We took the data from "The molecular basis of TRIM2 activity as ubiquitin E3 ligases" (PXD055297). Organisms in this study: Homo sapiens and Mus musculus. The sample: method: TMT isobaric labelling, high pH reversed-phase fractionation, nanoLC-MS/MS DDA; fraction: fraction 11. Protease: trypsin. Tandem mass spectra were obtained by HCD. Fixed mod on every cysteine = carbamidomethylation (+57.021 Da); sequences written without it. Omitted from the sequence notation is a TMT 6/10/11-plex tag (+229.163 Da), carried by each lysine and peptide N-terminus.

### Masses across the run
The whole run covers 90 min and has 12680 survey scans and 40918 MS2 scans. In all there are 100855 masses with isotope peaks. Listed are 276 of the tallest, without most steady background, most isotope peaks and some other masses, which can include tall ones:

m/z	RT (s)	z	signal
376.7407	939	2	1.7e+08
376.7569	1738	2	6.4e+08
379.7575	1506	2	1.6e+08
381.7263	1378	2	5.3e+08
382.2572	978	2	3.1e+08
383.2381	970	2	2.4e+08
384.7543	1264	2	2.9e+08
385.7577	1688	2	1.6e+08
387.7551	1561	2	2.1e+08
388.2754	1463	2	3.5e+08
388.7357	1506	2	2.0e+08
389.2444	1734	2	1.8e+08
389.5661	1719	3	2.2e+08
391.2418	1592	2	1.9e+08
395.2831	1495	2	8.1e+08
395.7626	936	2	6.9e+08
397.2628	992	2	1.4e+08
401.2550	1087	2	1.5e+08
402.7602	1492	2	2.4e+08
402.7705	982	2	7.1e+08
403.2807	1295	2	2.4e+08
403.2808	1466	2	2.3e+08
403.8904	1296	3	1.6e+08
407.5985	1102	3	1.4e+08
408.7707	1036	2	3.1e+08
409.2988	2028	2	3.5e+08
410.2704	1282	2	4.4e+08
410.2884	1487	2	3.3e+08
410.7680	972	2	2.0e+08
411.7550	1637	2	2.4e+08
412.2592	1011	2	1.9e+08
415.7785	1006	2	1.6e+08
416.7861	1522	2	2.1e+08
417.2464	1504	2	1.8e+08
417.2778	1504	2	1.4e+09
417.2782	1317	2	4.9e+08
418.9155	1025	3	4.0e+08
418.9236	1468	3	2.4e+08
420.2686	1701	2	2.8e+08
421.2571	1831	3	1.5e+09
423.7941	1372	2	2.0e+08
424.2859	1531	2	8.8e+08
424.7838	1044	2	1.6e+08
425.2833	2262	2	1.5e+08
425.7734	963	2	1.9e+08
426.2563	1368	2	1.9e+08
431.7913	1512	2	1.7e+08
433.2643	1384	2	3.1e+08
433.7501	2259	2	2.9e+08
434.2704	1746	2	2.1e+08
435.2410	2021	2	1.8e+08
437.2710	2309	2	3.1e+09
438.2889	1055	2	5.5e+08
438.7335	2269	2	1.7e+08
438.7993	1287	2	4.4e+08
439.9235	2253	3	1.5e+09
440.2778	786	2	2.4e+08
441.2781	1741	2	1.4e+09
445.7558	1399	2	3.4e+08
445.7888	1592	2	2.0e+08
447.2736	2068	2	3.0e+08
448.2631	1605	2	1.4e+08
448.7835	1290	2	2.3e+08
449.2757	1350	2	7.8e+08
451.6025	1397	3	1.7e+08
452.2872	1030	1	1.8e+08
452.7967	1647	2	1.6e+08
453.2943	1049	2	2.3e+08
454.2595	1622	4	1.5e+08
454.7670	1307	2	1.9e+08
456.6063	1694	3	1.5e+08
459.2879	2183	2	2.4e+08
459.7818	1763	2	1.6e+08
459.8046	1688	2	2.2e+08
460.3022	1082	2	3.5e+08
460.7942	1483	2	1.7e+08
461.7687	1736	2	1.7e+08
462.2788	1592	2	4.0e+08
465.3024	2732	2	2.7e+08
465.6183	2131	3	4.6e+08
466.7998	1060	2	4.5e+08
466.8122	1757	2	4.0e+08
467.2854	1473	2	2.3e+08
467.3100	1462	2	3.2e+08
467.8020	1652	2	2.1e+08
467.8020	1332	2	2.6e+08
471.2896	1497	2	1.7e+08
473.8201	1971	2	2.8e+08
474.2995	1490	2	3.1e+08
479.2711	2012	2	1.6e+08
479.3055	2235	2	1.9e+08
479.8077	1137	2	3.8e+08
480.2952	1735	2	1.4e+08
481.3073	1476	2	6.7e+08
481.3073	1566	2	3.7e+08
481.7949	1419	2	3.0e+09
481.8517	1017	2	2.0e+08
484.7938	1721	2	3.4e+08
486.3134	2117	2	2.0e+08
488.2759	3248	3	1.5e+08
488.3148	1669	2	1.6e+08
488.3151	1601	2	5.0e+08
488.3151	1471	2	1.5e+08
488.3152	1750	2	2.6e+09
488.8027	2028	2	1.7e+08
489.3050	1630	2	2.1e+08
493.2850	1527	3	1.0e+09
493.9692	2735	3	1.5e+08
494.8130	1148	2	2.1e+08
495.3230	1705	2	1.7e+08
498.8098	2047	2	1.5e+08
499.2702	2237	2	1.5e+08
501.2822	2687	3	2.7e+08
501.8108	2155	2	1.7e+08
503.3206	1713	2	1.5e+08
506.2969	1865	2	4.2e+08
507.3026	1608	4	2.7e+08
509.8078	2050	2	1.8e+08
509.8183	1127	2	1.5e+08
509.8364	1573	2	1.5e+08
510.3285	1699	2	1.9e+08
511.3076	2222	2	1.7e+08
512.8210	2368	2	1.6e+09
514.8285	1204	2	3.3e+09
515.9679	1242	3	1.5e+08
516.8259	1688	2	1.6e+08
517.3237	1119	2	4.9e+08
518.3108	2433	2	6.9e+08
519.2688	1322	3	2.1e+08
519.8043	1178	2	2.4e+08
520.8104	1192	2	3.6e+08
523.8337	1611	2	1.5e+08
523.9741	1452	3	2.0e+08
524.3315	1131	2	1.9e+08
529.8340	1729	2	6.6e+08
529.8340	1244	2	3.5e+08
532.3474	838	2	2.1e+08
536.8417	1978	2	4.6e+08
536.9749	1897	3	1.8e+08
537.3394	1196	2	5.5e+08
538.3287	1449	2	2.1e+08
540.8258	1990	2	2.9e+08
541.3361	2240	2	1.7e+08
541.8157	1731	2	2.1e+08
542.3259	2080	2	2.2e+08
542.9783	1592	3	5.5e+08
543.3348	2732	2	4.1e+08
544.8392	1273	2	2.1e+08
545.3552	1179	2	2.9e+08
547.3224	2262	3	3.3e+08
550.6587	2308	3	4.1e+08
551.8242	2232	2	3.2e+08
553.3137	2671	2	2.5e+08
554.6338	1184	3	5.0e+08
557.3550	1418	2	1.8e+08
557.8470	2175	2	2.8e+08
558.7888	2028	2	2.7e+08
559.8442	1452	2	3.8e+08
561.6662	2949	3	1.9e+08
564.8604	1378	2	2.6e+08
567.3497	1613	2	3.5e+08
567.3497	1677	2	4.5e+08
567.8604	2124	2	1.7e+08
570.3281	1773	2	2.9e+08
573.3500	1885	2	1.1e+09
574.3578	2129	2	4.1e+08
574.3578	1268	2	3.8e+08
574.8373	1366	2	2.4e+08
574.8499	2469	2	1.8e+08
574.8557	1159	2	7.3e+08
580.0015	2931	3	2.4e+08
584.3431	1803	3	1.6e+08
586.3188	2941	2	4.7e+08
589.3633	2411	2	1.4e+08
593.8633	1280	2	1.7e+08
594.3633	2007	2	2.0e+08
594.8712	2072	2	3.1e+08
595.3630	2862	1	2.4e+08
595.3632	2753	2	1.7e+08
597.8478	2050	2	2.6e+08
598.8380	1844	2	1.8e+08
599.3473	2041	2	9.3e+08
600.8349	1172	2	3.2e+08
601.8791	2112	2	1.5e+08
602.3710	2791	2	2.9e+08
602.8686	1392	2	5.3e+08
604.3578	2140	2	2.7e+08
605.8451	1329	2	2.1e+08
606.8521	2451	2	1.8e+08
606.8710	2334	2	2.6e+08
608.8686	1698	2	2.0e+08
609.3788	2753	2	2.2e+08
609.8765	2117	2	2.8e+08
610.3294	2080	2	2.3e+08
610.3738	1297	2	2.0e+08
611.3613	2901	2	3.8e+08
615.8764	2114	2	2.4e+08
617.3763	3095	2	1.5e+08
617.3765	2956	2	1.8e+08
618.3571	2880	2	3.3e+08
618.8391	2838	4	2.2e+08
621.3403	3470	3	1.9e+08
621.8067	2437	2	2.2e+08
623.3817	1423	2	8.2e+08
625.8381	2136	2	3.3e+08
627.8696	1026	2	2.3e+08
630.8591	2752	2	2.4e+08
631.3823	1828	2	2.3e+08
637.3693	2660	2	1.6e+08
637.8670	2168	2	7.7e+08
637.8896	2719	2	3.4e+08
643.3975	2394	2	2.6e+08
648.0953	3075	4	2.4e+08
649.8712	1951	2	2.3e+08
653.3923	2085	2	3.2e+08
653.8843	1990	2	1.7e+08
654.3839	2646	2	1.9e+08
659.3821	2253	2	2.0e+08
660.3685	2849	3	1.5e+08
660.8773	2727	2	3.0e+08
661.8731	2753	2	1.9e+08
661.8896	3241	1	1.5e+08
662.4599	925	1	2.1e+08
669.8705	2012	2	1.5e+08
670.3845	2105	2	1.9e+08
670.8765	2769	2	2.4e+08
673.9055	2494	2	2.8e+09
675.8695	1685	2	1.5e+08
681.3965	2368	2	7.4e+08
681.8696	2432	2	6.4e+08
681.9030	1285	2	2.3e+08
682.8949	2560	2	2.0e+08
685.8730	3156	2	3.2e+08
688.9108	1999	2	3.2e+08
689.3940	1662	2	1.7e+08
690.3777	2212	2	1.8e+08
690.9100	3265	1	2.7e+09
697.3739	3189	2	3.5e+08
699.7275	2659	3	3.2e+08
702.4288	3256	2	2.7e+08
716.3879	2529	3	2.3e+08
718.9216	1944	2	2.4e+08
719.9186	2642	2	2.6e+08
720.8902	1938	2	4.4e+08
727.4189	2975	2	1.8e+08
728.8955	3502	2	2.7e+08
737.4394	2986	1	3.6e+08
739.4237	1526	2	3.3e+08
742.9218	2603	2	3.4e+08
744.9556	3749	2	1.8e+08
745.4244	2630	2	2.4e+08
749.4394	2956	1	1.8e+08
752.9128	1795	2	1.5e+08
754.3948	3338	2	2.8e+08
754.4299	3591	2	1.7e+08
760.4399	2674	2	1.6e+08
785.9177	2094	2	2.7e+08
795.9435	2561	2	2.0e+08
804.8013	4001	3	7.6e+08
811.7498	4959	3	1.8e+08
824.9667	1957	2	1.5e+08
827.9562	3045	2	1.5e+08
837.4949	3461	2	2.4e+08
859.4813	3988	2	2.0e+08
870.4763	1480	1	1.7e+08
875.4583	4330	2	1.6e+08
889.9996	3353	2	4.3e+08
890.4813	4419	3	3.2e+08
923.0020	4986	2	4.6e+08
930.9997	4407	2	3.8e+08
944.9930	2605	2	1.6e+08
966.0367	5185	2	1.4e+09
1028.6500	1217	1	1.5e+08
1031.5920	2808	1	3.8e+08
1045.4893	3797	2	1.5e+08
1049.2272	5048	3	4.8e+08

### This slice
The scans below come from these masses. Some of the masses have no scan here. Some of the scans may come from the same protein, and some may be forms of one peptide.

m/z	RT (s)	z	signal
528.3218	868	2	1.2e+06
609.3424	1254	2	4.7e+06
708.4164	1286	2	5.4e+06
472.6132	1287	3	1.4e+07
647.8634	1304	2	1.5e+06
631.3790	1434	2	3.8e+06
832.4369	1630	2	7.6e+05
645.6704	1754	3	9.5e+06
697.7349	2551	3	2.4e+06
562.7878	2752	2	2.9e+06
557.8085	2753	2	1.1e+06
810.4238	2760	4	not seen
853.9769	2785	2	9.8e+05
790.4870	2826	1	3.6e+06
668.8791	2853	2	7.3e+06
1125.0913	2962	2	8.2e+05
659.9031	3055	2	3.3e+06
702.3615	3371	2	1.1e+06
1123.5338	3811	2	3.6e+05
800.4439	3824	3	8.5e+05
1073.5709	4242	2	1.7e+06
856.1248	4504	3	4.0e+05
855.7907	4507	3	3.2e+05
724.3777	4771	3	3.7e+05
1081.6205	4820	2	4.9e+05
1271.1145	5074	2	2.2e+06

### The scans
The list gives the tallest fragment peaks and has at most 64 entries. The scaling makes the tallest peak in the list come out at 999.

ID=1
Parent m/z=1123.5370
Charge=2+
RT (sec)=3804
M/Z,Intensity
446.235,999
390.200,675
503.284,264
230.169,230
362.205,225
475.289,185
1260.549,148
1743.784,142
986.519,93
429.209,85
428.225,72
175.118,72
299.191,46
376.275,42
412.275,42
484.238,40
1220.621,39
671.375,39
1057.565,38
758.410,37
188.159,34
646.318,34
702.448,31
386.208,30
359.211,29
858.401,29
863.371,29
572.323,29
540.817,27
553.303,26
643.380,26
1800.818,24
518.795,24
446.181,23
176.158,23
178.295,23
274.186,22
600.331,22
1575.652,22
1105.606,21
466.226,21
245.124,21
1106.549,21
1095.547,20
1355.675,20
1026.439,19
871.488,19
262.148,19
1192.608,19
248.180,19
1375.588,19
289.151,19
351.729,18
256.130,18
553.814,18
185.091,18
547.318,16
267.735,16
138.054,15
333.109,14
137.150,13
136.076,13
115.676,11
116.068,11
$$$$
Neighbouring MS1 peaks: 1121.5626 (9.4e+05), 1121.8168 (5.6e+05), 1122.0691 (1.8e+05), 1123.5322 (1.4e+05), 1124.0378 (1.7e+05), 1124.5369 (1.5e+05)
Sequence: CIPASLDAYYSSQDPSSR
Probability correct: 0.99
Source protein: Neuronal vesicle trafficking-associated protein 2 (Nsg2, P47759)
Annotation: 175.12 = y1 +R; 262.15 = y2 +S; 446.24 = y4 +PS; 863.37 = y8; 1026.44 = y9 +Y; 1260.55 = y11 +AY; 1375.59 = y12 +D; 1743.78 = y16; 390.20 = b1 +C; 503.28 = b2 +I; 600.33 = b3 +P; 671.38 = b4 +A; 758.41 = b5 +S; 871.49 = b6 +L; 986.52 = b7 +D; 1057.57 = b8 +A; 1220.62 = b9 +Y; 1800.82 = b14; 245.12 = y2-NH3; 428.23 = y4-H2O; 429.21 = y4-NH3; 362.21 = a1; 475.29 = a2; 643.38 = a4; 185.09 = internal PS; 256.13 = internal PAS; 484.24 = internal PASLD; 136.08 = immonium Y; 230.17 = whole tag

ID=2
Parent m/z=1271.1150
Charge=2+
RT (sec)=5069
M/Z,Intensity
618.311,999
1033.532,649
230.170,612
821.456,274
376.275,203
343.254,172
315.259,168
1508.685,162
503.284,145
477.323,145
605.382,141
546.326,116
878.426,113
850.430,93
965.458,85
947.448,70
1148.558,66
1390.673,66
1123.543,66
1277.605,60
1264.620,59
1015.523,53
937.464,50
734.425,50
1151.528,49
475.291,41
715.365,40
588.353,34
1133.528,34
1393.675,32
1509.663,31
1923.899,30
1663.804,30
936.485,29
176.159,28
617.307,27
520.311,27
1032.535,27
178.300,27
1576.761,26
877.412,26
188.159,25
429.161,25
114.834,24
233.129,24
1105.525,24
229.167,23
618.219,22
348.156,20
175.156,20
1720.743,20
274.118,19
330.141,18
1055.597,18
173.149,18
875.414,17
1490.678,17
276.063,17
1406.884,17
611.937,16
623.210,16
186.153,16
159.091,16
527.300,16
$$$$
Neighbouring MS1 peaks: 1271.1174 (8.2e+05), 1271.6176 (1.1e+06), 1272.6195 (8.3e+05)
Sequence: ICDPYSWLEDPDSEQTK
Probability correct: 0.99
Source protein: Prolyl endopeptidase (Prep, Q9QUR6)
Annotation: 376.28 = y1 +K; 477.32 = y2 +T; 605.38 = y3 +Q; 734.43 = y4 +E; 821.46 = y5 +S; 936.49 = y6 +D; 1033.53 = y7 +P; 1148.56 = y8 +D; 1277.61 = y9 +E; 1390.67 = y10 +L; 1576.76 = y11 +W; 1663.80 = y12 +S; 1923.90 = y14 +PY; 343.25 = b1 +I; 503.28 = b2 +C; 618.31 = b3 +D; 715.37 = b4 +P; 878.43 = b5 +Y; 965.46 = b6 +S; 1151.53 = b7 +W; 1264.62 = b8 +L; 1393.68 = b9 +E; 1508.69 = b10 +D; 588.35 = y3-NH3; 1015.52 = y7-H2O; 947.45 = b6-H2O; 1133.53 = b7-H2O; 1490.68 = b10-H2O; 315.26 = a1; 475.29 = a2; 850.43 = a5; 937.46 = a6; 1123.54 = a7; 274.12 = internal SW; 276.06 = internal CD; 348.16 = internal PYS; 429.16 = internal PDSE; 159.09 = immonium W; 230.17 = whole tag

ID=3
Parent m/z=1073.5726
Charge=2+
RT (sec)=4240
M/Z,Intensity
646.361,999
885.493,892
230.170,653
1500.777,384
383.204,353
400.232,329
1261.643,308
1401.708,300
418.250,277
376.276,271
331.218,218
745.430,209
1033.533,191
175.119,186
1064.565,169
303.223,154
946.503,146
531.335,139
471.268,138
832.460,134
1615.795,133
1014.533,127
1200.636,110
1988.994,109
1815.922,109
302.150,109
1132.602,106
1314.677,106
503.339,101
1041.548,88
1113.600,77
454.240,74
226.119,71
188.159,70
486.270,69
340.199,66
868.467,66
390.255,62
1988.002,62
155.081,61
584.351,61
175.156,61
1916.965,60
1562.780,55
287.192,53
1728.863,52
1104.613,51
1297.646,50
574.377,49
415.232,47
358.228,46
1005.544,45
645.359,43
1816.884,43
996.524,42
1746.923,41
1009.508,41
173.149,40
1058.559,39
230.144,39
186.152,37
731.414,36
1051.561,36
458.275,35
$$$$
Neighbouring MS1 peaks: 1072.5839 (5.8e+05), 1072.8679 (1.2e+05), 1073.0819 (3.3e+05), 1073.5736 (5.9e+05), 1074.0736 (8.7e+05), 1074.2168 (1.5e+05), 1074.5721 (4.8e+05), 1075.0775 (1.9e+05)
Sequence: TSLDVSNSVEPGFLAPGAR
Probability correct: 0.99
Source protein: Neuron navigator 1 (Nav1, Q8CH77)
Annotation: 175.12 = y1 +R; 400.23 = y4 +PGA; 471.27 = y5 +A; 584.35 = y6 +L; 731.41 = y7 +F; 885.49 = y9 +PG; 1014.53 = y10 +E; 1113.60 = y11 +V; 1200.64 = y12 +S; 1314.68 = y13 +N; 1401.71 = y14 +S; 1500.78 = y15 +V; 1615.80 = y16 +D; 1815.92 = y18 +SL; 331.22 = b1 +T; 418.25 = b2 +S; 531.34 = b3 +L; 646.36 = b4 +D; 745.43 = b5 +V; 832.46 = b6 +S; 946.50 = b7 +N; 1033.53 = b8 +S; 1132.60 = b9 +V; 1261.64 = b10 +E; 1562.78 = b13 +PGF; 1746.92 = b15 +LA; 383.20 = y4-NH3; 454.24 = y5-NH3; 868.47 = y9-NH3; 996.52 = y10-H2O; 1297.65 = y13-NH3; 303.22 = a1; 390.26 = a2; 503.34 = a3; 1005.54 = a8; 1104.61 = a9; 1064.57 = precursor-H2O^2; 155.08 = internal PG; 226.12 = internal APG; 302.15 = internal PGF; 415.23 = internal PGFL; 486.27 = internal PGFLA; 230.17 = whole tag

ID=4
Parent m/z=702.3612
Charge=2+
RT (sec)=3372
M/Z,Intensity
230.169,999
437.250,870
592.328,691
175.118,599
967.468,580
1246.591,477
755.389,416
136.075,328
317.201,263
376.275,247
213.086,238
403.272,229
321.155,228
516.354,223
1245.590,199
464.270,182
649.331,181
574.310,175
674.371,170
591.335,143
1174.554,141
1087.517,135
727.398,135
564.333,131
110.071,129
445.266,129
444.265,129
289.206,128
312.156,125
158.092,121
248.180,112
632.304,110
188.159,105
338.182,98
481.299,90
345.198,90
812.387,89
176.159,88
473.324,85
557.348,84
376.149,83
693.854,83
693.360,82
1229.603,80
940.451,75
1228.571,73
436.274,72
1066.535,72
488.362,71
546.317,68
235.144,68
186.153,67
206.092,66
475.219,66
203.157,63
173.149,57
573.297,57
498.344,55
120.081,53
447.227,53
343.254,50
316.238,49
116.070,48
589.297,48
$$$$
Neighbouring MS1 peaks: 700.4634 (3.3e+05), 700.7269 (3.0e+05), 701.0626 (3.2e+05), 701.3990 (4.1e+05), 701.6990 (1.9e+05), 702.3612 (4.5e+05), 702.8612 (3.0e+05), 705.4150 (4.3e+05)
Sequence: SFQYPDVYR
Probability correct: 0.99
Source protein: Prolyl endopeptidase (Prep, Q9QUR6)
Annotation: 175.12 = y1 +R; 338.18 = y2 +Y; 437.25 = y3 +V; 649.33 = y5 +PD; 812.39 = y6 +Y; 940.45 = y7 +Q; 1087.52 = y8 +F; 317.20 = b1 +S; 464.27 = b2 +F; 592.33 = b3 +Q; 755.39 = b4 +Y; 967.47 = b6 +PD; 1066.54 = b7 +V; 1229.60 = b8 +Y; 158.09 = y1-NH3; 321.16 = y2-NH3; 632.30 = y5-NH3; 289.21 = a1; 436.27 = a2; 564.33 = a3; 727.40 = a4; 693.36 = precursor-H2O^2; 213.09 = internal PD; 312.16 = internal PDV; 376.15 = internal YPD; 475.22 = internal YPDV; 120.08 = immonium F; 136.08 = immonium Y; 230.17 = whole tag

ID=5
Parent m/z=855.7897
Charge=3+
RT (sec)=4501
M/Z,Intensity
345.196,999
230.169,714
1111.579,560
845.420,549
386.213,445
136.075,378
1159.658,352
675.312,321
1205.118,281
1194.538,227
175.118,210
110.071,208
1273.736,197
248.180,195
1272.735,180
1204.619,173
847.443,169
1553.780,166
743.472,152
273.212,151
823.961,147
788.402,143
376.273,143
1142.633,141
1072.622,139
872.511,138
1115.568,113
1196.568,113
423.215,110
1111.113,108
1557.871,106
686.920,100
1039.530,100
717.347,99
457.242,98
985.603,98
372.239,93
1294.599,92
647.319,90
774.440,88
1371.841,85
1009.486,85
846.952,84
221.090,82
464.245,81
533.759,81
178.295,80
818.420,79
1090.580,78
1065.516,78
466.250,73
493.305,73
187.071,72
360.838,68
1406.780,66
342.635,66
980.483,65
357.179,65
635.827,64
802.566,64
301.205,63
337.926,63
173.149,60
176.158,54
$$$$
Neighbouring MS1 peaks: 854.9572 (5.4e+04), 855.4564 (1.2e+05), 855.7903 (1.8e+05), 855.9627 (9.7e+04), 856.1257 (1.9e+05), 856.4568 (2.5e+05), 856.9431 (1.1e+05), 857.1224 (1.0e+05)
Sequence: N[Deamidated]GSGELGYGEVISSLEKPGGR
Probability correct: 0.99
Source protein: Sal-like protein 2 (Sall2, Q9QX96)
Annotation: 175.12 = y1 +R; 386.21 = y4 +PGG; 743.47 = y5 +K; 372.24 = y5^2; 872.51 = y6 +E; 985.60 = y7 +L; 493.31 = y7^2; 1072.62 = y8 +S; 1159.66 = y9 +S; 1272.74 = y10 +I; 1557.87 = y13 +GEV; 345.20 = b1 +N[Deamidated]; 675.31 = b5; 788.40 = b6 +L; 845.42 = b7 +G; 1065.52 = b9 +YG; 1194.54 = b10 +E; 1090.58 = b17^2; 1142.63 = y9-NH3; 647.32 = a5; 187.07 = internal GE; 221.09 = internal GY; 136.08 = immonium Y; 230.17 = whole tag; 1273.74 = y10+i

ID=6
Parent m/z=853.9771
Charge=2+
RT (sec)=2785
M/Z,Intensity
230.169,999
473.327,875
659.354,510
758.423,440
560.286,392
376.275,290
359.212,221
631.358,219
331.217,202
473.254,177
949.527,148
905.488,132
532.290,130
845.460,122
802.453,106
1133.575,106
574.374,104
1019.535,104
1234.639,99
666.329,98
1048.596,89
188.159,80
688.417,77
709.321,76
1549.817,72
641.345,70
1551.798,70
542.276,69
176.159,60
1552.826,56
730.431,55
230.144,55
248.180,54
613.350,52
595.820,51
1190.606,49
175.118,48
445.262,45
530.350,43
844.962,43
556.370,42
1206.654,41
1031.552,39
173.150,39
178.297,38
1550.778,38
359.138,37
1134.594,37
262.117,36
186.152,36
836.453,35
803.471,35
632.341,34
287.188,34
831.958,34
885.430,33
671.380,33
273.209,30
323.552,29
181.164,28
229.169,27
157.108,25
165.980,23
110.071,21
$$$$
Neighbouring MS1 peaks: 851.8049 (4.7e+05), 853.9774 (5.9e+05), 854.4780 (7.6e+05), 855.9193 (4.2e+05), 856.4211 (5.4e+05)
Sequence: ENSVVFNNTPK
Probability correct: 0.99
Source protein: Flavin-containing monooxygenase 1 (Fmo1, P50285)
Annotation: 376.28 = y1 +K; 473.33 = y2 +P; 574.37 = y3 +T; 688.42 = y4 +N; 802.45 = y5 +N; 949.53 = y6 +F; 1048.60 = y7 +V; 359.21 = b1 +E; 473.25 = b2 +N; 560.29 = b3 +S; 659.35 = b4 +V; 758.42 = b5 +V; 905.49 = b6 +F; 1019.54 = b7 +N; 1133.58 = b8 +N; 542.28 = b3-H2O; 641.35 = b4-H2O; 331.22 = a1; 445.26 = a2; 532.29 = a3; 631.36 = a4; 730.43 = a5; 844.96 = precursor-H2O^2; 845.46 = precursor-NH3^2; 262.12 = internal FN; 230.17 = whole tag

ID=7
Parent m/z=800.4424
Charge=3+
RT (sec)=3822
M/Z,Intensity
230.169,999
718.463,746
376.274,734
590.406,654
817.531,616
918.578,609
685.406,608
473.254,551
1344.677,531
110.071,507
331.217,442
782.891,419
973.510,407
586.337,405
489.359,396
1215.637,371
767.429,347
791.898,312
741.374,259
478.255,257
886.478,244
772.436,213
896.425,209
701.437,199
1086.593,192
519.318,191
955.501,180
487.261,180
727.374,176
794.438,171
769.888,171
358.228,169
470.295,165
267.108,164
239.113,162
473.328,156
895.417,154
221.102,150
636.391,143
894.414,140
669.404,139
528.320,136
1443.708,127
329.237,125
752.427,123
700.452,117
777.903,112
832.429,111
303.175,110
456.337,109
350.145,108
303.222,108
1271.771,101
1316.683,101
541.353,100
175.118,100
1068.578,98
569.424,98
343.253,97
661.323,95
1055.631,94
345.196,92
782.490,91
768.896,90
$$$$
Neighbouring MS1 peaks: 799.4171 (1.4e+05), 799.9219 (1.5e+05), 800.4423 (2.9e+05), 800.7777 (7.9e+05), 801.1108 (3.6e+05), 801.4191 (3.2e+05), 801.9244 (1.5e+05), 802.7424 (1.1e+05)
Sequence: QDIVSNSLEEHTVQTLK
Probability correct: 0.99
Source protein: Histone-lysine N-methyltransferase SETD2 (Setd2, E9Q5F9)
Annotation: 376.27 = y1 +K; 489.36 = y2 +L; 590.41 = y3 +T; 718.46 = y4 +Q; 817.53 = y5 +V; 918.58 = y6 +T; 1055.63 = y7 +H; 528.32 = y7^2; 358.23 = b1 +Q; 473.25 = b2 +D; 586.34 = b3 +I; 685.41 = b4 +V; 772.44 = b5 +S; 886.48 = b6 +N; 973.51 = b7 +S; 1086.59 = b8 +L; 1215.64 = b9 +E; 1344.68 = b10 +E; 741.37 = b11^2 +H; 791.90 = b12^2 +T; 700.45 = y4-H2O; 701.44 = y4-NH3; 519.32 = y7-H2O^2; 955.50 = b7-H2O; 1068.58 = b8-H2O; 782.89 = b12-H2O^2; 832.43 = b13-H2O^2; 1316.68 = a10; 794.44 = precursor-H2O^3; 221.10 = internal HT-H2O; 239.11 = internal HT; 267.11 = internal EH; 110.07 = immonium H; 230.17 = whole tag

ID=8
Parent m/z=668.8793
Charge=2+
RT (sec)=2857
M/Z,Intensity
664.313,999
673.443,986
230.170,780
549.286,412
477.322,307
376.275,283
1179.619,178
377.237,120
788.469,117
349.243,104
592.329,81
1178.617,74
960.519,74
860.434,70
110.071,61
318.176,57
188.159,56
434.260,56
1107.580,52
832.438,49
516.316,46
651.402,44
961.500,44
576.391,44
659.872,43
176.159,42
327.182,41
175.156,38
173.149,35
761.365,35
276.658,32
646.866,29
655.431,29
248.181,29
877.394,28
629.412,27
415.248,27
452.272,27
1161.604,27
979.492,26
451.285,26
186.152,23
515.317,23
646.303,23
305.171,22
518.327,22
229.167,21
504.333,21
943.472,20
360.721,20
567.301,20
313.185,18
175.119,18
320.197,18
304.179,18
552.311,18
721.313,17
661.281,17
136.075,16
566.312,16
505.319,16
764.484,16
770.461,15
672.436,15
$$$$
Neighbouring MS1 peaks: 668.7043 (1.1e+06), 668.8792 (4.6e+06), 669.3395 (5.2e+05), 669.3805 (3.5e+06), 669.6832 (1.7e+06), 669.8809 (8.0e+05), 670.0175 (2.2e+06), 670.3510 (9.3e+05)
Sequence: FGDDPVTK
Probability correct: 0.99
Source protein: Acetyl-coenzyme A synthetase, cytoplasmic (Acss2, Q9QXG4)
Annotation: 376.28 = y1 +K; 477.32 = y2 +T; 576.39 = y3 +V; 673.44 = y4 +P; 788.47 = y5 +D; 960.52 = y7 +GD; 377.24 = b1 +F; 434.26 = b2 +G; 549.29 = b3 +D; 664.31 = b4 +D; 761.37 = b5 +P; 860.43 = b6 +V; 655.43 = y4-H2O; 770.46 = y5-H2O; 646.30 = b4-H2O; 943.47 = b7-H2O; 349.24 = a1; 832.44 = a6; 659.87 = precursor-H2O^2; 230.17 = whole tag

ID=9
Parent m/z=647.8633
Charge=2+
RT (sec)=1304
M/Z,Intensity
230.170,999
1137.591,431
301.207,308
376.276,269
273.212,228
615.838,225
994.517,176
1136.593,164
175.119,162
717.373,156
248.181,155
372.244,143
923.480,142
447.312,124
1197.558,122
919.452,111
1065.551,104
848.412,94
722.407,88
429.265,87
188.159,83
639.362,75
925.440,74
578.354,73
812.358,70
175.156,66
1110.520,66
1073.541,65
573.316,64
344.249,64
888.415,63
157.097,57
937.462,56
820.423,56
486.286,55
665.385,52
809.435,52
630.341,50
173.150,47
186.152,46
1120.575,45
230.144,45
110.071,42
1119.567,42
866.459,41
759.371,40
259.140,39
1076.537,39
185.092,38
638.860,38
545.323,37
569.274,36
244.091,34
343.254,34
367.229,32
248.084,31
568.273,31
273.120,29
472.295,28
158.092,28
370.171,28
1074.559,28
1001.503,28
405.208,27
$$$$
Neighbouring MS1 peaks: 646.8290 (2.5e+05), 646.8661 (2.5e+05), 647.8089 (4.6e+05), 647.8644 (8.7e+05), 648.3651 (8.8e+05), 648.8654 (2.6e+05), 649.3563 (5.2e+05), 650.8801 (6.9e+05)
Sequence: AAGGSGSMAK
Probability correct: 0.99
Source protein: Neuron navigator 1 (Nav1, Q8CH77)
Annotation: 376.28 = y1 +K; 447.31 = y2 +A; 578.35 = y3 +M; 665.39 = y4 +S; 722.41 = y5 +G; 809.44 = y6 +S; 866.46 = y7 +G; 923.48 = y8 +G; 994.52 = y9 +A; 301.21 = b1 +A; 372.24 = b2 +A; 429.27 = b3 +G; 486.29 = b4 +G; 573.32 = b5 +S; 630.34 = b6 +G; 717.37 = b7 +S; 848.41 = b8 +M; 919.45 = b9 +A; 273.21 = a1; 344.25 = a2; 545.32 = a5; 638.86 = precursor-H2O^2; 273.12 = internal AGGS; 230.17 = whole tag

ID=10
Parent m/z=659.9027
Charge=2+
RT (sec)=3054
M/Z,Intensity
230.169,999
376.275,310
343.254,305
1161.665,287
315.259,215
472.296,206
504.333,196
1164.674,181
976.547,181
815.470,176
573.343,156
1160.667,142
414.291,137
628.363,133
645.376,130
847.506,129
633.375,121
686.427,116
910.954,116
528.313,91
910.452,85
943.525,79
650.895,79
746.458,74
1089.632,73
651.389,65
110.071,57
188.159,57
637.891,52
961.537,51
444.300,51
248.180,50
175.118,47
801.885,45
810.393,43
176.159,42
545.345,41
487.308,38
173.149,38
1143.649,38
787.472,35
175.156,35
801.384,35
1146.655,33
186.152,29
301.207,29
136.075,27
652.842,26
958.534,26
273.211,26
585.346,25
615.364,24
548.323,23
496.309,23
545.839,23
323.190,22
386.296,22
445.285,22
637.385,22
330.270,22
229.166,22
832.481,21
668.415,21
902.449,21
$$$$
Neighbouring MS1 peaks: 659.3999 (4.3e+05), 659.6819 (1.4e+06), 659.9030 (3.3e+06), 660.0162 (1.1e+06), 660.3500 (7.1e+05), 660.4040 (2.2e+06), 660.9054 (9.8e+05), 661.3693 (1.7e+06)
Sequence: IETLEQK
Probability correct: 0.99
Source protein: Histone-lysine N-methyltransferase SETD2 (Setd2, E9Q5F9)
Annotation: 376.28 = y1 +K; 504.33 = y2 +Q; 633.38 = y3 +E; 746.46 = y4 +L; 847.51 = y5 +T; 976.55 = y6 +E; 343.25 = b1 +I; 472.30 = b2 +E; 573.34 = b3 +T; 686.43 = b4 +L; 815.47 = b5 +E; 943.53 = b6 +Q; 487.31 = y2-NH3; 615.36 = y3-H2O; 958.53 = y6-H2O; 668.42 = b4-H2O; 315.26 = a1; 444.30 = a2; 545.35 = a3; 787.47 = a5; 650.90 = precursor-H2O^2; 651.39 = precursor-NH3^2; 230.17 = whole tag

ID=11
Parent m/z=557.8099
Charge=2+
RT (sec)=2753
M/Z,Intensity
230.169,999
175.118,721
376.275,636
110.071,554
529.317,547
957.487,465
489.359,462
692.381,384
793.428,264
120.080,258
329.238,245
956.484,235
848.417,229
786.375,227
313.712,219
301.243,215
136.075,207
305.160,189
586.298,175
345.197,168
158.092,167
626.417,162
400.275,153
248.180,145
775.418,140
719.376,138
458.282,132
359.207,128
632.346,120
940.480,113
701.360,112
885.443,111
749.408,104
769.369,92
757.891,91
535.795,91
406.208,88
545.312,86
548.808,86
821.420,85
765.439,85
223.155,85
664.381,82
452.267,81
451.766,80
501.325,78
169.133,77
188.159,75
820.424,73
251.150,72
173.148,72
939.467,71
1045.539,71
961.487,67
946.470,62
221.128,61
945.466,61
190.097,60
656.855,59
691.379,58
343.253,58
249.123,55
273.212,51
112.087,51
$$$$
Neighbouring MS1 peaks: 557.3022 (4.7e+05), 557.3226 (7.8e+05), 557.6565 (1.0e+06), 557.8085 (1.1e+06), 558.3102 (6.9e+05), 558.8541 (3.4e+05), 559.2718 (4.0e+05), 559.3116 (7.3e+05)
Sequence: VAEYTFR
Probability correct: 0.99
Source protein: N-acylglucosamine 2-epimerase (Renbp, P82343)
Annotation: 175.12 = y1 +R; 586.30 = y4 +YTF; 786.38 = y6 +AE; 329.24 = b1 +V; 400.28 = b2 +A; 529.32 = b3 +E; 692.38 = b4 +Y; 793.43 = b5 +T; 158.09 = y1-NH3; 305.16 = y2-NH3; 406.21 = y3-NH3; 775.42 = b5-H2O; 301.24 = a1; 501.33 = a3; 664.38 = a4; 112.09 = immonium R-NH3; 120.08 = immonium F; 136.08 = immonium Y; 230.17 = whole tag

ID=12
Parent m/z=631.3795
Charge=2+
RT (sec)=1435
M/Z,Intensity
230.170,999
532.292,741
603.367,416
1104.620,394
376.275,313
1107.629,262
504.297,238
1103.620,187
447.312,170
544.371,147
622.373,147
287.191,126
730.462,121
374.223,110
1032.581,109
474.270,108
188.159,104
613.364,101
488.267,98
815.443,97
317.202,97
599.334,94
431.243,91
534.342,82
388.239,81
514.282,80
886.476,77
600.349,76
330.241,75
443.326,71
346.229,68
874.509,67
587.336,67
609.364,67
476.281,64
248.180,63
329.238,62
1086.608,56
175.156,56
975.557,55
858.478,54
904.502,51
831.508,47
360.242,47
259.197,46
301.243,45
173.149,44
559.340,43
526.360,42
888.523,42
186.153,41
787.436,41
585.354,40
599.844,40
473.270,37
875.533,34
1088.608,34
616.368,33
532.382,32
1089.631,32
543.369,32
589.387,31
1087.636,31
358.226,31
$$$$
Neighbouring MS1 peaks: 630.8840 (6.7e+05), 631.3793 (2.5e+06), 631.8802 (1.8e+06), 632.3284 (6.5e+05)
Sequence: GSGTVPSAK
Probability correct: 0.98
Source protein: Neuron navigator 1 (Nav1, Q8CH77)
Annotation: 376.28 = y1 +K; 447.31 = y2 +A; 534.34 = y3 +S; 730.46 = y5 +VP; 831.51 = y6 +T; 888.52 = y7 +G; 975.56 = y8 +S; 287.19 = b1 +G; 374.22 = b2 +S; 431.24 = b3 +G; 532.29 = b4 +T; 815.44 = b7 +VPS; 886.48 = b8 +A; 514.28 = b4-H2O; 259.20 = a1; 346.23 = a2; 504.30 = a4; 622.37 = precursor-H2O^2; 230.17 = whole tag

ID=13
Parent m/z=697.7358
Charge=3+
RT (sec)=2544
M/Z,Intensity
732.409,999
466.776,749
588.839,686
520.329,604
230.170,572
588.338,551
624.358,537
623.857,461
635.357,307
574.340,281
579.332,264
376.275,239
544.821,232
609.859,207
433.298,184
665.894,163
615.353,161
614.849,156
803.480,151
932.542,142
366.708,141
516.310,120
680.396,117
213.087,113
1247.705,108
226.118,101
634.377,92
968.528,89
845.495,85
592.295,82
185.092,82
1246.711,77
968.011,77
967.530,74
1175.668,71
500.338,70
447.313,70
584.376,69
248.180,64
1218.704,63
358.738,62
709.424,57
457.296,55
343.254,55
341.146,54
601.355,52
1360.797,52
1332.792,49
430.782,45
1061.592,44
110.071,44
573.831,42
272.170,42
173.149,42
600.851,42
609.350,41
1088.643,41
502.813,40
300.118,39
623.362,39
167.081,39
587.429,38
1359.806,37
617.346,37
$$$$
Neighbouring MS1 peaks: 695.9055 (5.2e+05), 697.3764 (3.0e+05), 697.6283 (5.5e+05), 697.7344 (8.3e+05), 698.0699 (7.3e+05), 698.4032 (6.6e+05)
Sequence: KETDVGSALPDSGK
Probability correct: 0.99
Source protein: Histone-lysine N-methyltransferase SETD2 (Setd2, E9Q5F9)
Annotation: 376.28 = y1 +K; 433.30 = y2 +G; 520.33 = y3 +S; 635.36 = y4 +D; 732.41 = y5 +P; 366.71 = y5^2; 845.50 = y6 +L; 587.43 = b1 +K; 358.74 = b2^2 +E; 932.54 = b4 +TD; 466.78 = b4^2; 516.31 = b5^2 +V; 1088.64 = b6 +G; 544.82 = b6^2; 1175.67 = b7 +S; 588.34 = b7^2; 1246.71 = b8 +A; 623.86 = b8^2; 680.40 = b9^2 +L; 617.35 = y4-H2O; 579.33 = b7-H2O^2; 614.85 = b8-H2O^2; 1218.70 = a8; 185.09 = internal PD-CO; 213.09 = internal PD; 300.12 = internal PDS; 230.17 = whole tag; 588.84 = b7^2+i; 615.35 = b8-H2O^2+i; 624.36 = b8^2+i; 1247.71 = b8+i

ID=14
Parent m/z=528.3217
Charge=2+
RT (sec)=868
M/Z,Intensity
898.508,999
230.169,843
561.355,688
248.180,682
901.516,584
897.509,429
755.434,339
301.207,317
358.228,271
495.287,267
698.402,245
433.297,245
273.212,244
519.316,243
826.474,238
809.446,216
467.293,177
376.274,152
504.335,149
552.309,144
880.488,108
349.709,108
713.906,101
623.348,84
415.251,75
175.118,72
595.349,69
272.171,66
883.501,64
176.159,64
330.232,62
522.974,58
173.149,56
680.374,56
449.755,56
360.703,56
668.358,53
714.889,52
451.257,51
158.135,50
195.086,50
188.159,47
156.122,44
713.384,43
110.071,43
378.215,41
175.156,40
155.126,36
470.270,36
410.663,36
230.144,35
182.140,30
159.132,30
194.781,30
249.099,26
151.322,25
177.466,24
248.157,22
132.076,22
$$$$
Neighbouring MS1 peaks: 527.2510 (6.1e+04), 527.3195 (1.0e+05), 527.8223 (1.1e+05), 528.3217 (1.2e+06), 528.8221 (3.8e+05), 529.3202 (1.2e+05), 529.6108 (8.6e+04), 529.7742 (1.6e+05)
Sequence: AGHGAGK
Probability correct: 0.99
Source protein: Prolyl endopeptidase (Prep, Q9QUR6)
Annotation: 376.27 = y1 +K; 433.30 = y2 +G; 504.34 = y3 +A; 561.36 = y4 +G; 349.71 = y5^2 +H; 755.43 = y6 +G; 301.21 = b1 +A; 358.23 = b2 +G; 495.29 = b3 +H; 552.31 = b4 +G; 623.35 = b5 +A; 680.37 = b6 +G; 273.21 = a1; 330.23 = a2; 467.29 = a3; 595.35 = a5; 519.32 = precursor-H2O^2; 195.09 = internal GH; 110.07 = immonium H; 230.17 = whole tag

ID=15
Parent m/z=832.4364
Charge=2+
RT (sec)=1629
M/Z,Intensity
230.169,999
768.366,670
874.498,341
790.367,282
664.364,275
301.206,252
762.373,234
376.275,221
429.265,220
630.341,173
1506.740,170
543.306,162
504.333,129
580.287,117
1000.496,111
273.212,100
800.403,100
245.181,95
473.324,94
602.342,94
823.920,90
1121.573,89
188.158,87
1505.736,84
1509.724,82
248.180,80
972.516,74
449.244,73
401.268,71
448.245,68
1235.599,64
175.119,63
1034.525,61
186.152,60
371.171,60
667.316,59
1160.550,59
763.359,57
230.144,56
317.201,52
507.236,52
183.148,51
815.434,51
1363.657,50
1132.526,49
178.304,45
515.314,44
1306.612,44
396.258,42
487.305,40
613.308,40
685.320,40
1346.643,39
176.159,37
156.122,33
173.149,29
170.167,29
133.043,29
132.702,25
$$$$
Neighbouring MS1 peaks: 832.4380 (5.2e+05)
Sequence: AQNSCPICQK
Probability correct: 0.99
Source protein: Sal-like protein 2 (Sall2, Q9QX96)
Annotation: 376.28 = y1 +K; 504.33 = y2 +Q; 664.36 = y3 +C; 874.50 = y5 +PI; 1034.53 = y6 +C; 1121.57 = y7 +S; 1235.60 = y8 +N; 1363.66 = y9 +Q; 301.21 = b1 +A; 429.27 = b2 +Q; 543.31 = b3 +N; 630.34 = b4 +S; 790.37 = b5 +C; 1000.50 = b7 +PI; 1160.55 = b8 +C; 487.31 = y2-NH3; 1346.64 = y9-NH3; 613.31 = b4-NH3; 273.21 = a1; 401.27 = a2; 515.31 = a3; 602.34 = a4; 762.37 = a5; 823.92 = precursor-NH3^2; 371.17 = internal CPI; 133.04 = immonium C(cam); 230.17 = whole tag

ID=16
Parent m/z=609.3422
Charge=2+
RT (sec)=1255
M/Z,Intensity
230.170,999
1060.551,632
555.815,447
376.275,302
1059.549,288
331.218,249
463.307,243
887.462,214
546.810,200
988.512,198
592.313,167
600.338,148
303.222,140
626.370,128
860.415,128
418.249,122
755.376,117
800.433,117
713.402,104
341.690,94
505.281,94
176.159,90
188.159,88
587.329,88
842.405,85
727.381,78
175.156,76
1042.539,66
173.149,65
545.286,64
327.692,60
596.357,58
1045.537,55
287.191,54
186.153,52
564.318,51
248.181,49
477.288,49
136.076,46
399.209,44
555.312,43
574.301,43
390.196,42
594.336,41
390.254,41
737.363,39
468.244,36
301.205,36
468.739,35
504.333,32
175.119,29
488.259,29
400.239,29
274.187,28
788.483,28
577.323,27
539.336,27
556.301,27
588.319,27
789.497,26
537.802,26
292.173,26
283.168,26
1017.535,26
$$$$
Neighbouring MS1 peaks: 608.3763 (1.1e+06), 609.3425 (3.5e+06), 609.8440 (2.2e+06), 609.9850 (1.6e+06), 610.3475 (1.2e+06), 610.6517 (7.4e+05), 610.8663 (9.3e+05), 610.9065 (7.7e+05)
Sequence: TSSSYSK
Probability correct: 0.99
Source protein: Histone-lysine N-methyltransferase SETD2 (Setd2, E9Q5F9)
Annotation: 376.28 = y1 +K; 463.31 = y2 +S; 626.37 = y3 +Y; 713.40 = y4 +S; 800.43 = y5 +S; 887.46 = y6 +S; 331.22 = b1 +T; 418.25 = b2 +S; 505.28 = b3 +S; 592.31 = b4 +S; 755.38 = b5 +Y; 842.41 = b6 +S; 400.24 = b2-H2O; 574.30 = b4-H2O; 737.36 = b5-H2O; 303.22 = a1; 390.25 = a2; 477.29 = a3; 564.32 = a4; 727.38 = a5; 600.34 = precursor-H2O^2; 136.08 = immonium Y; 230.17 = whole tag

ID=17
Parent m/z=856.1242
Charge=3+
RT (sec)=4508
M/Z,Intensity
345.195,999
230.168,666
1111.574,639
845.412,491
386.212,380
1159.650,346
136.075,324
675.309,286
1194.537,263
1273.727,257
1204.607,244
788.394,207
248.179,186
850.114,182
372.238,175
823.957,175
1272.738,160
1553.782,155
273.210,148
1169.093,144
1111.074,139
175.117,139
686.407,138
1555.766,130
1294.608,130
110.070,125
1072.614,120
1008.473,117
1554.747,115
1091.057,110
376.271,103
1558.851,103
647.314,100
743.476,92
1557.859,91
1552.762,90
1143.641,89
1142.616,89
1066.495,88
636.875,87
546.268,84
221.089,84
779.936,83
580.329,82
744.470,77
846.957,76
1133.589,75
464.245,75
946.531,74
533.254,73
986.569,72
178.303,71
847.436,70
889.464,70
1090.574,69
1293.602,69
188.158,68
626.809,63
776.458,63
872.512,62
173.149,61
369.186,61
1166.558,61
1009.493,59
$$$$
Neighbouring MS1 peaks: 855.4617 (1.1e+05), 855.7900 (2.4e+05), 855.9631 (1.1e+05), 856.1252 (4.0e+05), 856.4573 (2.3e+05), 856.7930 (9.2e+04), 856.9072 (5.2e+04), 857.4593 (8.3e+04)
Sequence: N[Deamidated]GSGELGYGEVISSLEKPGGR isolated at M+1
Probability correct: 0.90
Source protein: Sal-like protein 2 (Sall2, Q9QX96)
Annotation: 175.12 = y1 +R; 386.21 = y4 +PGG; 743.48 = y5 +K; 372.24 = y5^2; 872.51 = y6 +E; 1072.61 = y8 +SL; 1159.65 = y9 +S; 580.33 = y9^2; 1272.74 = y10 +I; 636.88 = y10^2; 686.41 = y11^2 +V; 1557.86 = y13 +GE; 889.46 = y15^2 +GY; 1111.07 = y20^2; 345.20 = b1 +N[Deamidated]; 546.27 = b4 +GSG; 675.31 = b5 +E; 788.39 = b6 +L; 845.41 = b7 +G; 1008.47 = b8 +Y; 1194.54 = b10 +GE; 1293.60 = b11 +V; 1090.57 = b17^2; 369.19 = y4-NH3; 1142.62 = y9-NH3; 647.31 = a5; 850.11 = precursor-NH3^3; 221.09 = internal GY; 136.08 = immonium Y; 230.17 = whole tag; 1111.57 = y20^2+i; 1294.61 = b11+i; 1558.85 = y13+i

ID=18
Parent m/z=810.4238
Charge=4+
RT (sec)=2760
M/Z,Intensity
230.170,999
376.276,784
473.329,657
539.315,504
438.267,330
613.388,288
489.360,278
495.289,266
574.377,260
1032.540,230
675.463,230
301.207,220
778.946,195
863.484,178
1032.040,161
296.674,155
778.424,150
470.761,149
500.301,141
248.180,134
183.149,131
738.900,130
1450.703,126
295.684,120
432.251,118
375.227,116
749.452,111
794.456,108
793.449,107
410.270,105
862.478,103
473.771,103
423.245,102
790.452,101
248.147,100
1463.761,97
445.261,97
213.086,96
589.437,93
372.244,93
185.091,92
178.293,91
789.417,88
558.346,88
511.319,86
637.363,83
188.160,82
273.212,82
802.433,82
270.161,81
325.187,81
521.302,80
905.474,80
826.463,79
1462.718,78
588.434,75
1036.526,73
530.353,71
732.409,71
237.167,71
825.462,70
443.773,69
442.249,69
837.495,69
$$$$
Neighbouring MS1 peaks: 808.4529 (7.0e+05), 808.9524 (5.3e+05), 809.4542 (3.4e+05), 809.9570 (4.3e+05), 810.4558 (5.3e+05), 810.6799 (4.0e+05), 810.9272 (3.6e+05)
Sequence: AHTPLNTPDPSAKPSTEMDTDTPK
Probability correct: 0.99
Source protein: Histone-lysine N-methyltransferase SETD2 (Setd2, E9Q5F9)
Annotation: 376.28 = y1 +K; 473.33 = y2 +P; 237.17 = y2^2; 574.38 = y3 +T; 790.45 = y5 +TD; 905.47 = y6 +D; 1036.53 = y7 +M; 1450.70 = y11; 1032.04 = y15^2; 301.21 = b1 +A; 438.27 = b2 +H; 539.32 = b3 +T; 270.16 = b3^2; 749.45 = b5 +PL; 375.23 = b5^2; 432.25 = b6^2 +N; 521.30 = b3-H2O; 423.25 = b6-H2O^2; 473.77 = b7-H2O^2; 273.21 = a1; 410.27 = a2; 511.32 = a3; 185.09 = internal PS; 213.09 = internal PD; 325.19 = internal PLN; 613.39 = internal PSAK; 825.46 = internal PDPSAK; 230.17 = whole tag; 1032.54 = y15^2+i

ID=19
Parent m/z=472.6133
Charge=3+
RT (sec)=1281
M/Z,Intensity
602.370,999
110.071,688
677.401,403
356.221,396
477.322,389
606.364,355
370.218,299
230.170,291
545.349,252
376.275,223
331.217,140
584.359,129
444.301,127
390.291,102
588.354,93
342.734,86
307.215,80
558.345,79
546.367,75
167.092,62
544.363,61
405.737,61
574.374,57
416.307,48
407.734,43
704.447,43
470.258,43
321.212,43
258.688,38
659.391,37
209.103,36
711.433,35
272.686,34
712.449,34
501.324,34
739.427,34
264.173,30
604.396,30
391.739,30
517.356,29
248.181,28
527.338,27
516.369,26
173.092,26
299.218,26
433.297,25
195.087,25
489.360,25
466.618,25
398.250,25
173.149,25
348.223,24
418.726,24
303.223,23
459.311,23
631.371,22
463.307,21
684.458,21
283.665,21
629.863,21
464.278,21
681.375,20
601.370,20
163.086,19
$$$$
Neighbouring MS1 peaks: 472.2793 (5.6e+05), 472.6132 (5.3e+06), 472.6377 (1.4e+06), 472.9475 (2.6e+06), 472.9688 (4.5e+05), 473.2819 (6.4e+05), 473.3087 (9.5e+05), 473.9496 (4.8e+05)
Sequence: TITGHAETK
Probability correct: 0.99
Source protein: Transcription factor BTF3 (Btf3, Q64152)
Annotation: 376.28 = y1 +K; 477.32 = y2 +T; 606.36 = y3 +E; 677.40 = y4 +A; 407.73 = y5^2 +H; 331.22 = b1 +T; 444.30 = b2 +I; 545.35 = b3 +T; 602.37 = b4 +G; 739.43 = b5 +H; 370.22 = b5^2; 405.74 = b6^2 +A; 470.26 = b7^2 +E; 459.31 = y2-H2O; 588.35 = y3-H2O; 659.39 = y4-H2O; 527.34 = b3-H2O; 584.36 = b4-H2O; 303.22 = a1; 416.31 = a2; 517.36 = a3; 574.37 = a4; 711.43 = a5; 167.09 = internal GH-CO; 195.09 = internal GH; 209.10 = internal HA; 110.07 = immonium H; 230.17 = whole tag

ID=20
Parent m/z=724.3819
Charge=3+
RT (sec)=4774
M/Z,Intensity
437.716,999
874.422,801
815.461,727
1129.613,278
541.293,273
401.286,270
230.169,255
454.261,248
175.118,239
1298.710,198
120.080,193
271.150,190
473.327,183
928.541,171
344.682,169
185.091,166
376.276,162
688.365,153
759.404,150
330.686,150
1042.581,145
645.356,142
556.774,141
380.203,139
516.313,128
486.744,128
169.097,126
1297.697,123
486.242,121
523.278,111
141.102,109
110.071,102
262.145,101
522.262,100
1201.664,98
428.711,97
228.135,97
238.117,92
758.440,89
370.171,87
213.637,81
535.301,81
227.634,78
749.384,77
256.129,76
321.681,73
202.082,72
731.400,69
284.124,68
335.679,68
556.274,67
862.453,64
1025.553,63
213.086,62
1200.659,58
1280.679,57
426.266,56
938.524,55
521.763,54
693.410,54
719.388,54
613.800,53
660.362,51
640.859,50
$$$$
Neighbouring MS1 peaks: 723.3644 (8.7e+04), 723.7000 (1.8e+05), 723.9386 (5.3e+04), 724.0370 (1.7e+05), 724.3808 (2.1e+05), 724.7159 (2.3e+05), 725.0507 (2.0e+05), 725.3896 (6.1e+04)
Sequence: SHSFADPASNLGLEDIIR
Probability correct: 0.99
Source protein: Nuclear receptor corepressor 1 (Ncor1, Q60974)
Annotation: 175.12 = y1 +R; 401.29 = y3 +II; 516.31 = y4 +D; 645.36 = y5 +E; 758.44 = y6 +L; 815.46 = y7 +G; 928.54 = y8 +L; 1042.58 = y9 +N; 1129.61 = y10 +S; 1200.66 = y11 +A; 1297.70 = y12 +P; 454.26 = b2 +SH; 227.63 = b2^2; 541.29 = b3 +S; 271.15 = b3^2; 688.37 = b4 +F; 344.68 = b4^2; 759.40 = b5 +A; 380.20 = b5^2; 874.42 = b6 +D; 437.72 = b6^2; 486.24 = b7^2 +P; 521.76 = b8^2 +A; 1025.55 = y9-NH3; 1280.68 = y12-NH3; 523.28 = b3-H2O; 262.15 = b3-H2O^2; 335.68 = b4-H2O^2; 428.71 = b6-H2O^2; 556.27 = b9-H2O^2; 426.27 = a2; 660.36 = a4; 731.40 = a5; 141.10 = internal PA-CO; 169.10 = internal PA; 185.09 = internal DP-CO; 202.08 = internal SN; 213.09 = internal DP; 228.14 = internal NL; 238.12 = internal PAS-H2O; 256.13 = internal PAS; 284.12 = internal ADP; 370.17 = internal PASN; 110.07 = immonium H; 120.08 = immonium F; 230.17 = whole tag; 486.74 = b7^2+i

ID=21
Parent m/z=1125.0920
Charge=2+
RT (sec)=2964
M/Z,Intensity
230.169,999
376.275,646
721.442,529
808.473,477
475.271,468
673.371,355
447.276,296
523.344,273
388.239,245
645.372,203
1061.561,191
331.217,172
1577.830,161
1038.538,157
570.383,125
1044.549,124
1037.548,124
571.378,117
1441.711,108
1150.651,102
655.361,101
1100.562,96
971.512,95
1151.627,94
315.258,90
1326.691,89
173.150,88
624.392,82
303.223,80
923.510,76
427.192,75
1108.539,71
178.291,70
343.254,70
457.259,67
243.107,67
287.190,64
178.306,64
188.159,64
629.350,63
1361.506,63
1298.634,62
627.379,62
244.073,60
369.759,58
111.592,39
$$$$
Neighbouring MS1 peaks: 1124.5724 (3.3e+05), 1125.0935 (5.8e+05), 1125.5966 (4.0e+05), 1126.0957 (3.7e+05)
Sequence: TGSPTPSNQLNDSPTFK
Probability correct: 0.99
Source protein: Histone-lysine N-methyltransferase SETD2 (Setd2, E9Q5F9)
Annotation: 376.28 = y1 +K; 523.34 = y2 +F; 624.39 = y3 +T; 721.44 = y4 +P; 808.47 = y5 +S; 923.51 = y6 +D; 1037.55 = y7 +N; 331.22 = b1 +T; 388.24 = b2 +G; 475.27 = b3 +S; 673.37 = b5 +PT; 1326.69 = b11; 1441.71 = b12 +D; 457.26 = b3-H2O; 655.36 = b5-H2O; 303.22 = a1; 447.28 = a3; 645.37 = a5; 243.11 = internal NQ; 427.19 = internal PSNQ; 230.17 = whole tag

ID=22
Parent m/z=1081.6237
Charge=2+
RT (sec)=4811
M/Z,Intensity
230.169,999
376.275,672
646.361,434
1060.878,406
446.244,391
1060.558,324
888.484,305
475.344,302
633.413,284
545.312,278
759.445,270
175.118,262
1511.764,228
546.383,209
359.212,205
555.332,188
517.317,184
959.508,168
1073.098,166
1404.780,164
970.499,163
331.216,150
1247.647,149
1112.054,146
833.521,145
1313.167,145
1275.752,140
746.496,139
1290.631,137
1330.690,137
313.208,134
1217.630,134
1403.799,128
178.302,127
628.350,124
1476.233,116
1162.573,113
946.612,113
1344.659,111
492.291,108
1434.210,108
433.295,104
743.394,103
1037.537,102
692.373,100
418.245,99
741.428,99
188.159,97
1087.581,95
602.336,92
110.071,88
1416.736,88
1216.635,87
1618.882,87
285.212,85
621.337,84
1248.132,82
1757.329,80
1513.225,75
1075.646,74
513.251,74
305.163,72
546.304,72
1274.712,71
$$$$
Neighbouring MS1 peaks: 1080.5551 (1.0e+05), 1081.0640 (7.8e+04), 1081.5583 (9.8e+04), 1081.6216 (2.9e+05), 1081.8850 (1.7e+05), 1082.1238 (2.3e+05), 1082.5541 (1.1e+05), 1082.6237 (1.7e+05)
Sequence: ESVTIEAQELSLSAVK
Probability correct: 0.99
Source protein: Serine/threonine-protein kinase D3 (Prkd3, Q8K1Y2)
Annotation: 376.28 = y1 +K; 475.34 = y2 +V; 546.38 = y3 +A; 633.41 = y4 +S; 746.50 = y5 +L; 833.52 = y6 +S; 946.61 = y7 +L; 1075.65 = y8 +E; 1403.80 = y11 +EAQ; 359.21 = b1 +E; 446.24 = b2 +S; 545.31 = b3 +V; 646.36 = b4 +T; 759.45 = b5 +I; 888.48 = b6 +E; 1087.58 = b8 +AQ; 1216.64 = b9 +E; 1416.74 = b11 +LS; 628.35 = b4-H2O; 741.43 = b5-H2O; 331.22 = a1; 418.25 = a2; 517.32 = a3; 1073.10 = precursor-NH3^2; 230.17 = whole tag

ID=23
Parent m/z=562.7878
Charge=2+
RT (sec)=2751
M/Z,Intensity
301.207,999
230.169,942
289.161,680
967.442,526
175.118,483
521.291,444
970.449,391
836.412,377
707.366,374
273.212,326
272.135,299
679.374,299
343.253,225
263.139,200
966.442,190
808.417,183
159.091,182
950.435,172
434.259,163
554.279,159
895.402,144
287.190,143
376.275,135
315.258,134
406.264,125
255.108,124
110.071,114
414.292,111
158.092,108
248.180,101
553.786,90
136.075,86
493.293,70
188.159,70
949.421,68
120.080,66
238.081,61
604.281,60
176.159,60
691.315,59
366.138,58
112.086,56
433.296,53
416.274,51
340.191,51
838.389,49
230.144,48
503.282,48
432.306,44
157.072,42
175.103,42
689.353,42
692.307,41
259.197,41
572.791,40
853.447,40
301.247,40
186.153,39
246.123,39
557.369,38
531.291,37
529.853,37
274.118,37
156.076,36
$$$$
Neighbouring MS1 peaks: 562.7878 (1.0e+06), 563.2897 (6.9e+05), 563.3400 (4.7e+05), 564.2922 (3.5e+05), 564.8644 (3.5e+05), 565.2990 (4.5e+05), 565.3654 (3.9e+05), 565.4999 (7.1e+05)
Sequence: GFSWENR
Probability correct: 0.99
Source protein: Histone-lysine N-methyltransferase SETD2 (Setd2, E9Q5F9)
Annotation: 175.12 = y1 +R; 289.16 = y2 +N; 604.28 = y4 +WE; 691.32 = y5 +S; 838.39 = y6 +F; 287.19 = b1 +G; 434.26 = b2 +F; 521.29 = b3 +S; 707.37 = b4 +W; 836.41 = b5 +E; 158.09 = y1-NH3; 272.14 = y2-NH3; 503.28 = b3-H2O; 689.35 = b4-H2O; 259.20 = a1; 406.26 = a2; 493.29 = a3; 679.37 = a4; 808.42 = a5; 553.79 = precursor-H2O^2; 112.09 = immonium R-NH3; 120.08 = immonium F; 159.09 = immonium W; 230.17 = whole tag

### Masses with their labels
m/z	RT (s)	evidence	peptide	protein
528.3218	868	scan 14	AGHGAGK	Prep
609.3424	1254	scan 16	TSSSYSK	Setd2
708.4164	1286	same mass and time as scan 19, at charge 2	TITGHAETK	Btf3
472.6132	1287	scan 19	TITGHAETK	Btf3
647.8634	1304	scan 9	AAGGSGSMAK	Nav1
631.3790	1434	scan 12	GSGTVPSAK	Nav1
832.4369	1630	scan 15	AQNSCPICQK	Sall2
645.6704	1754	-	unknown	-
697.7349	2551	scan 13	KETDVGSALPDSGK	Setd2
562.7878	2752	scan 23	GFSWENR	Setd2
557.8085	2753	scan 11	VAEYTFR	Renbp
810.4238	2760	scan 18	AHTPLNTPDPSAKPSTEMDTDTPK	Setd2
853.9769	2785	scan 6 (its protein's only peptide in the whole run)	ENSVVFNNTPK	Fmo1 (rests on one peptide)
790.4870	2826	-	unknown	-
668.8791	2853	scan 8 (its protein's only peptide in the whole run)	FGDDPVTK	Acss2 (rests on one peptide)
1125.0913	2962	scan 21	TGSPTPSNQLNDSPTFK	Setd2
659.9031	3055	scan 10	IETLEQK	Setd2
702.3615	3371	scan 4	SFQYPDVYR	Prep
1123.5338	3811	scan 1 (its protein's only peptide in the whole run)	CIPASLDAYYSSQDPSSR	Nsg2 (rests on one peptide)
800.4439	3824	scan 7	QDIVSNSLEEHTVQTLK	Setd2
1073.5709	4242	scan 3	TSLDVSNSVEPGFLAPGAR	Nav1
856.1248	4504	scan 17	N[Deamidated]GSGELGYGEVISSLEKPGGR isolated at M+1	Sall2
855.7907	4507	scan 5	N[Deamidated]GSGELGYGEVISSLEKPGGR	Sall2
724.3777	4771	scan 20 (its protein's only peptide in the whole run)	SHSFADPASNLGLEDIIR	Ncor1 (rests on one peptide)
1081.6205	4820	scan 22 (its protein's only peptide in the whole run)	ESVTIEAQELSLSAVK	Prkd3 (rests on one peptide)
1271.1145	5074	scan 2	ICDPYSWLEDPDSEQTK	Prep

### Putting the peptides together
- Scans 2, 4 and 14: 3 peptides of Prolyl endopeptidase (Prep, Q9QUR6). These scans cover residues 3-11, 24-40 and 678-684 of its 710 residues.
- Scans 3, 9 and 12: 3 peptides of Neuron navigator 1 (Nav1, Q8CH77). These scans cover residues 52-61, 216-224 and 650-668 of its 1875 residues.
- Scans 5, 15 and 17: 2 peptides of Sal-like protein 2 (Sall2, Q9QX96). These scans cover residues 351-371 and 687-696 of its 1004 residues.
- Scans 7, 10, 13, 16, 18, 21 and 23: 7 peptides of Histone-lysine N-methyltransferase SETD2 (Setd2, E9Q5F9). These scans cover residues 257-273, 484-490, 612-628, 910-930, 1719-1725 and 1825-1848 of its 2537 residues.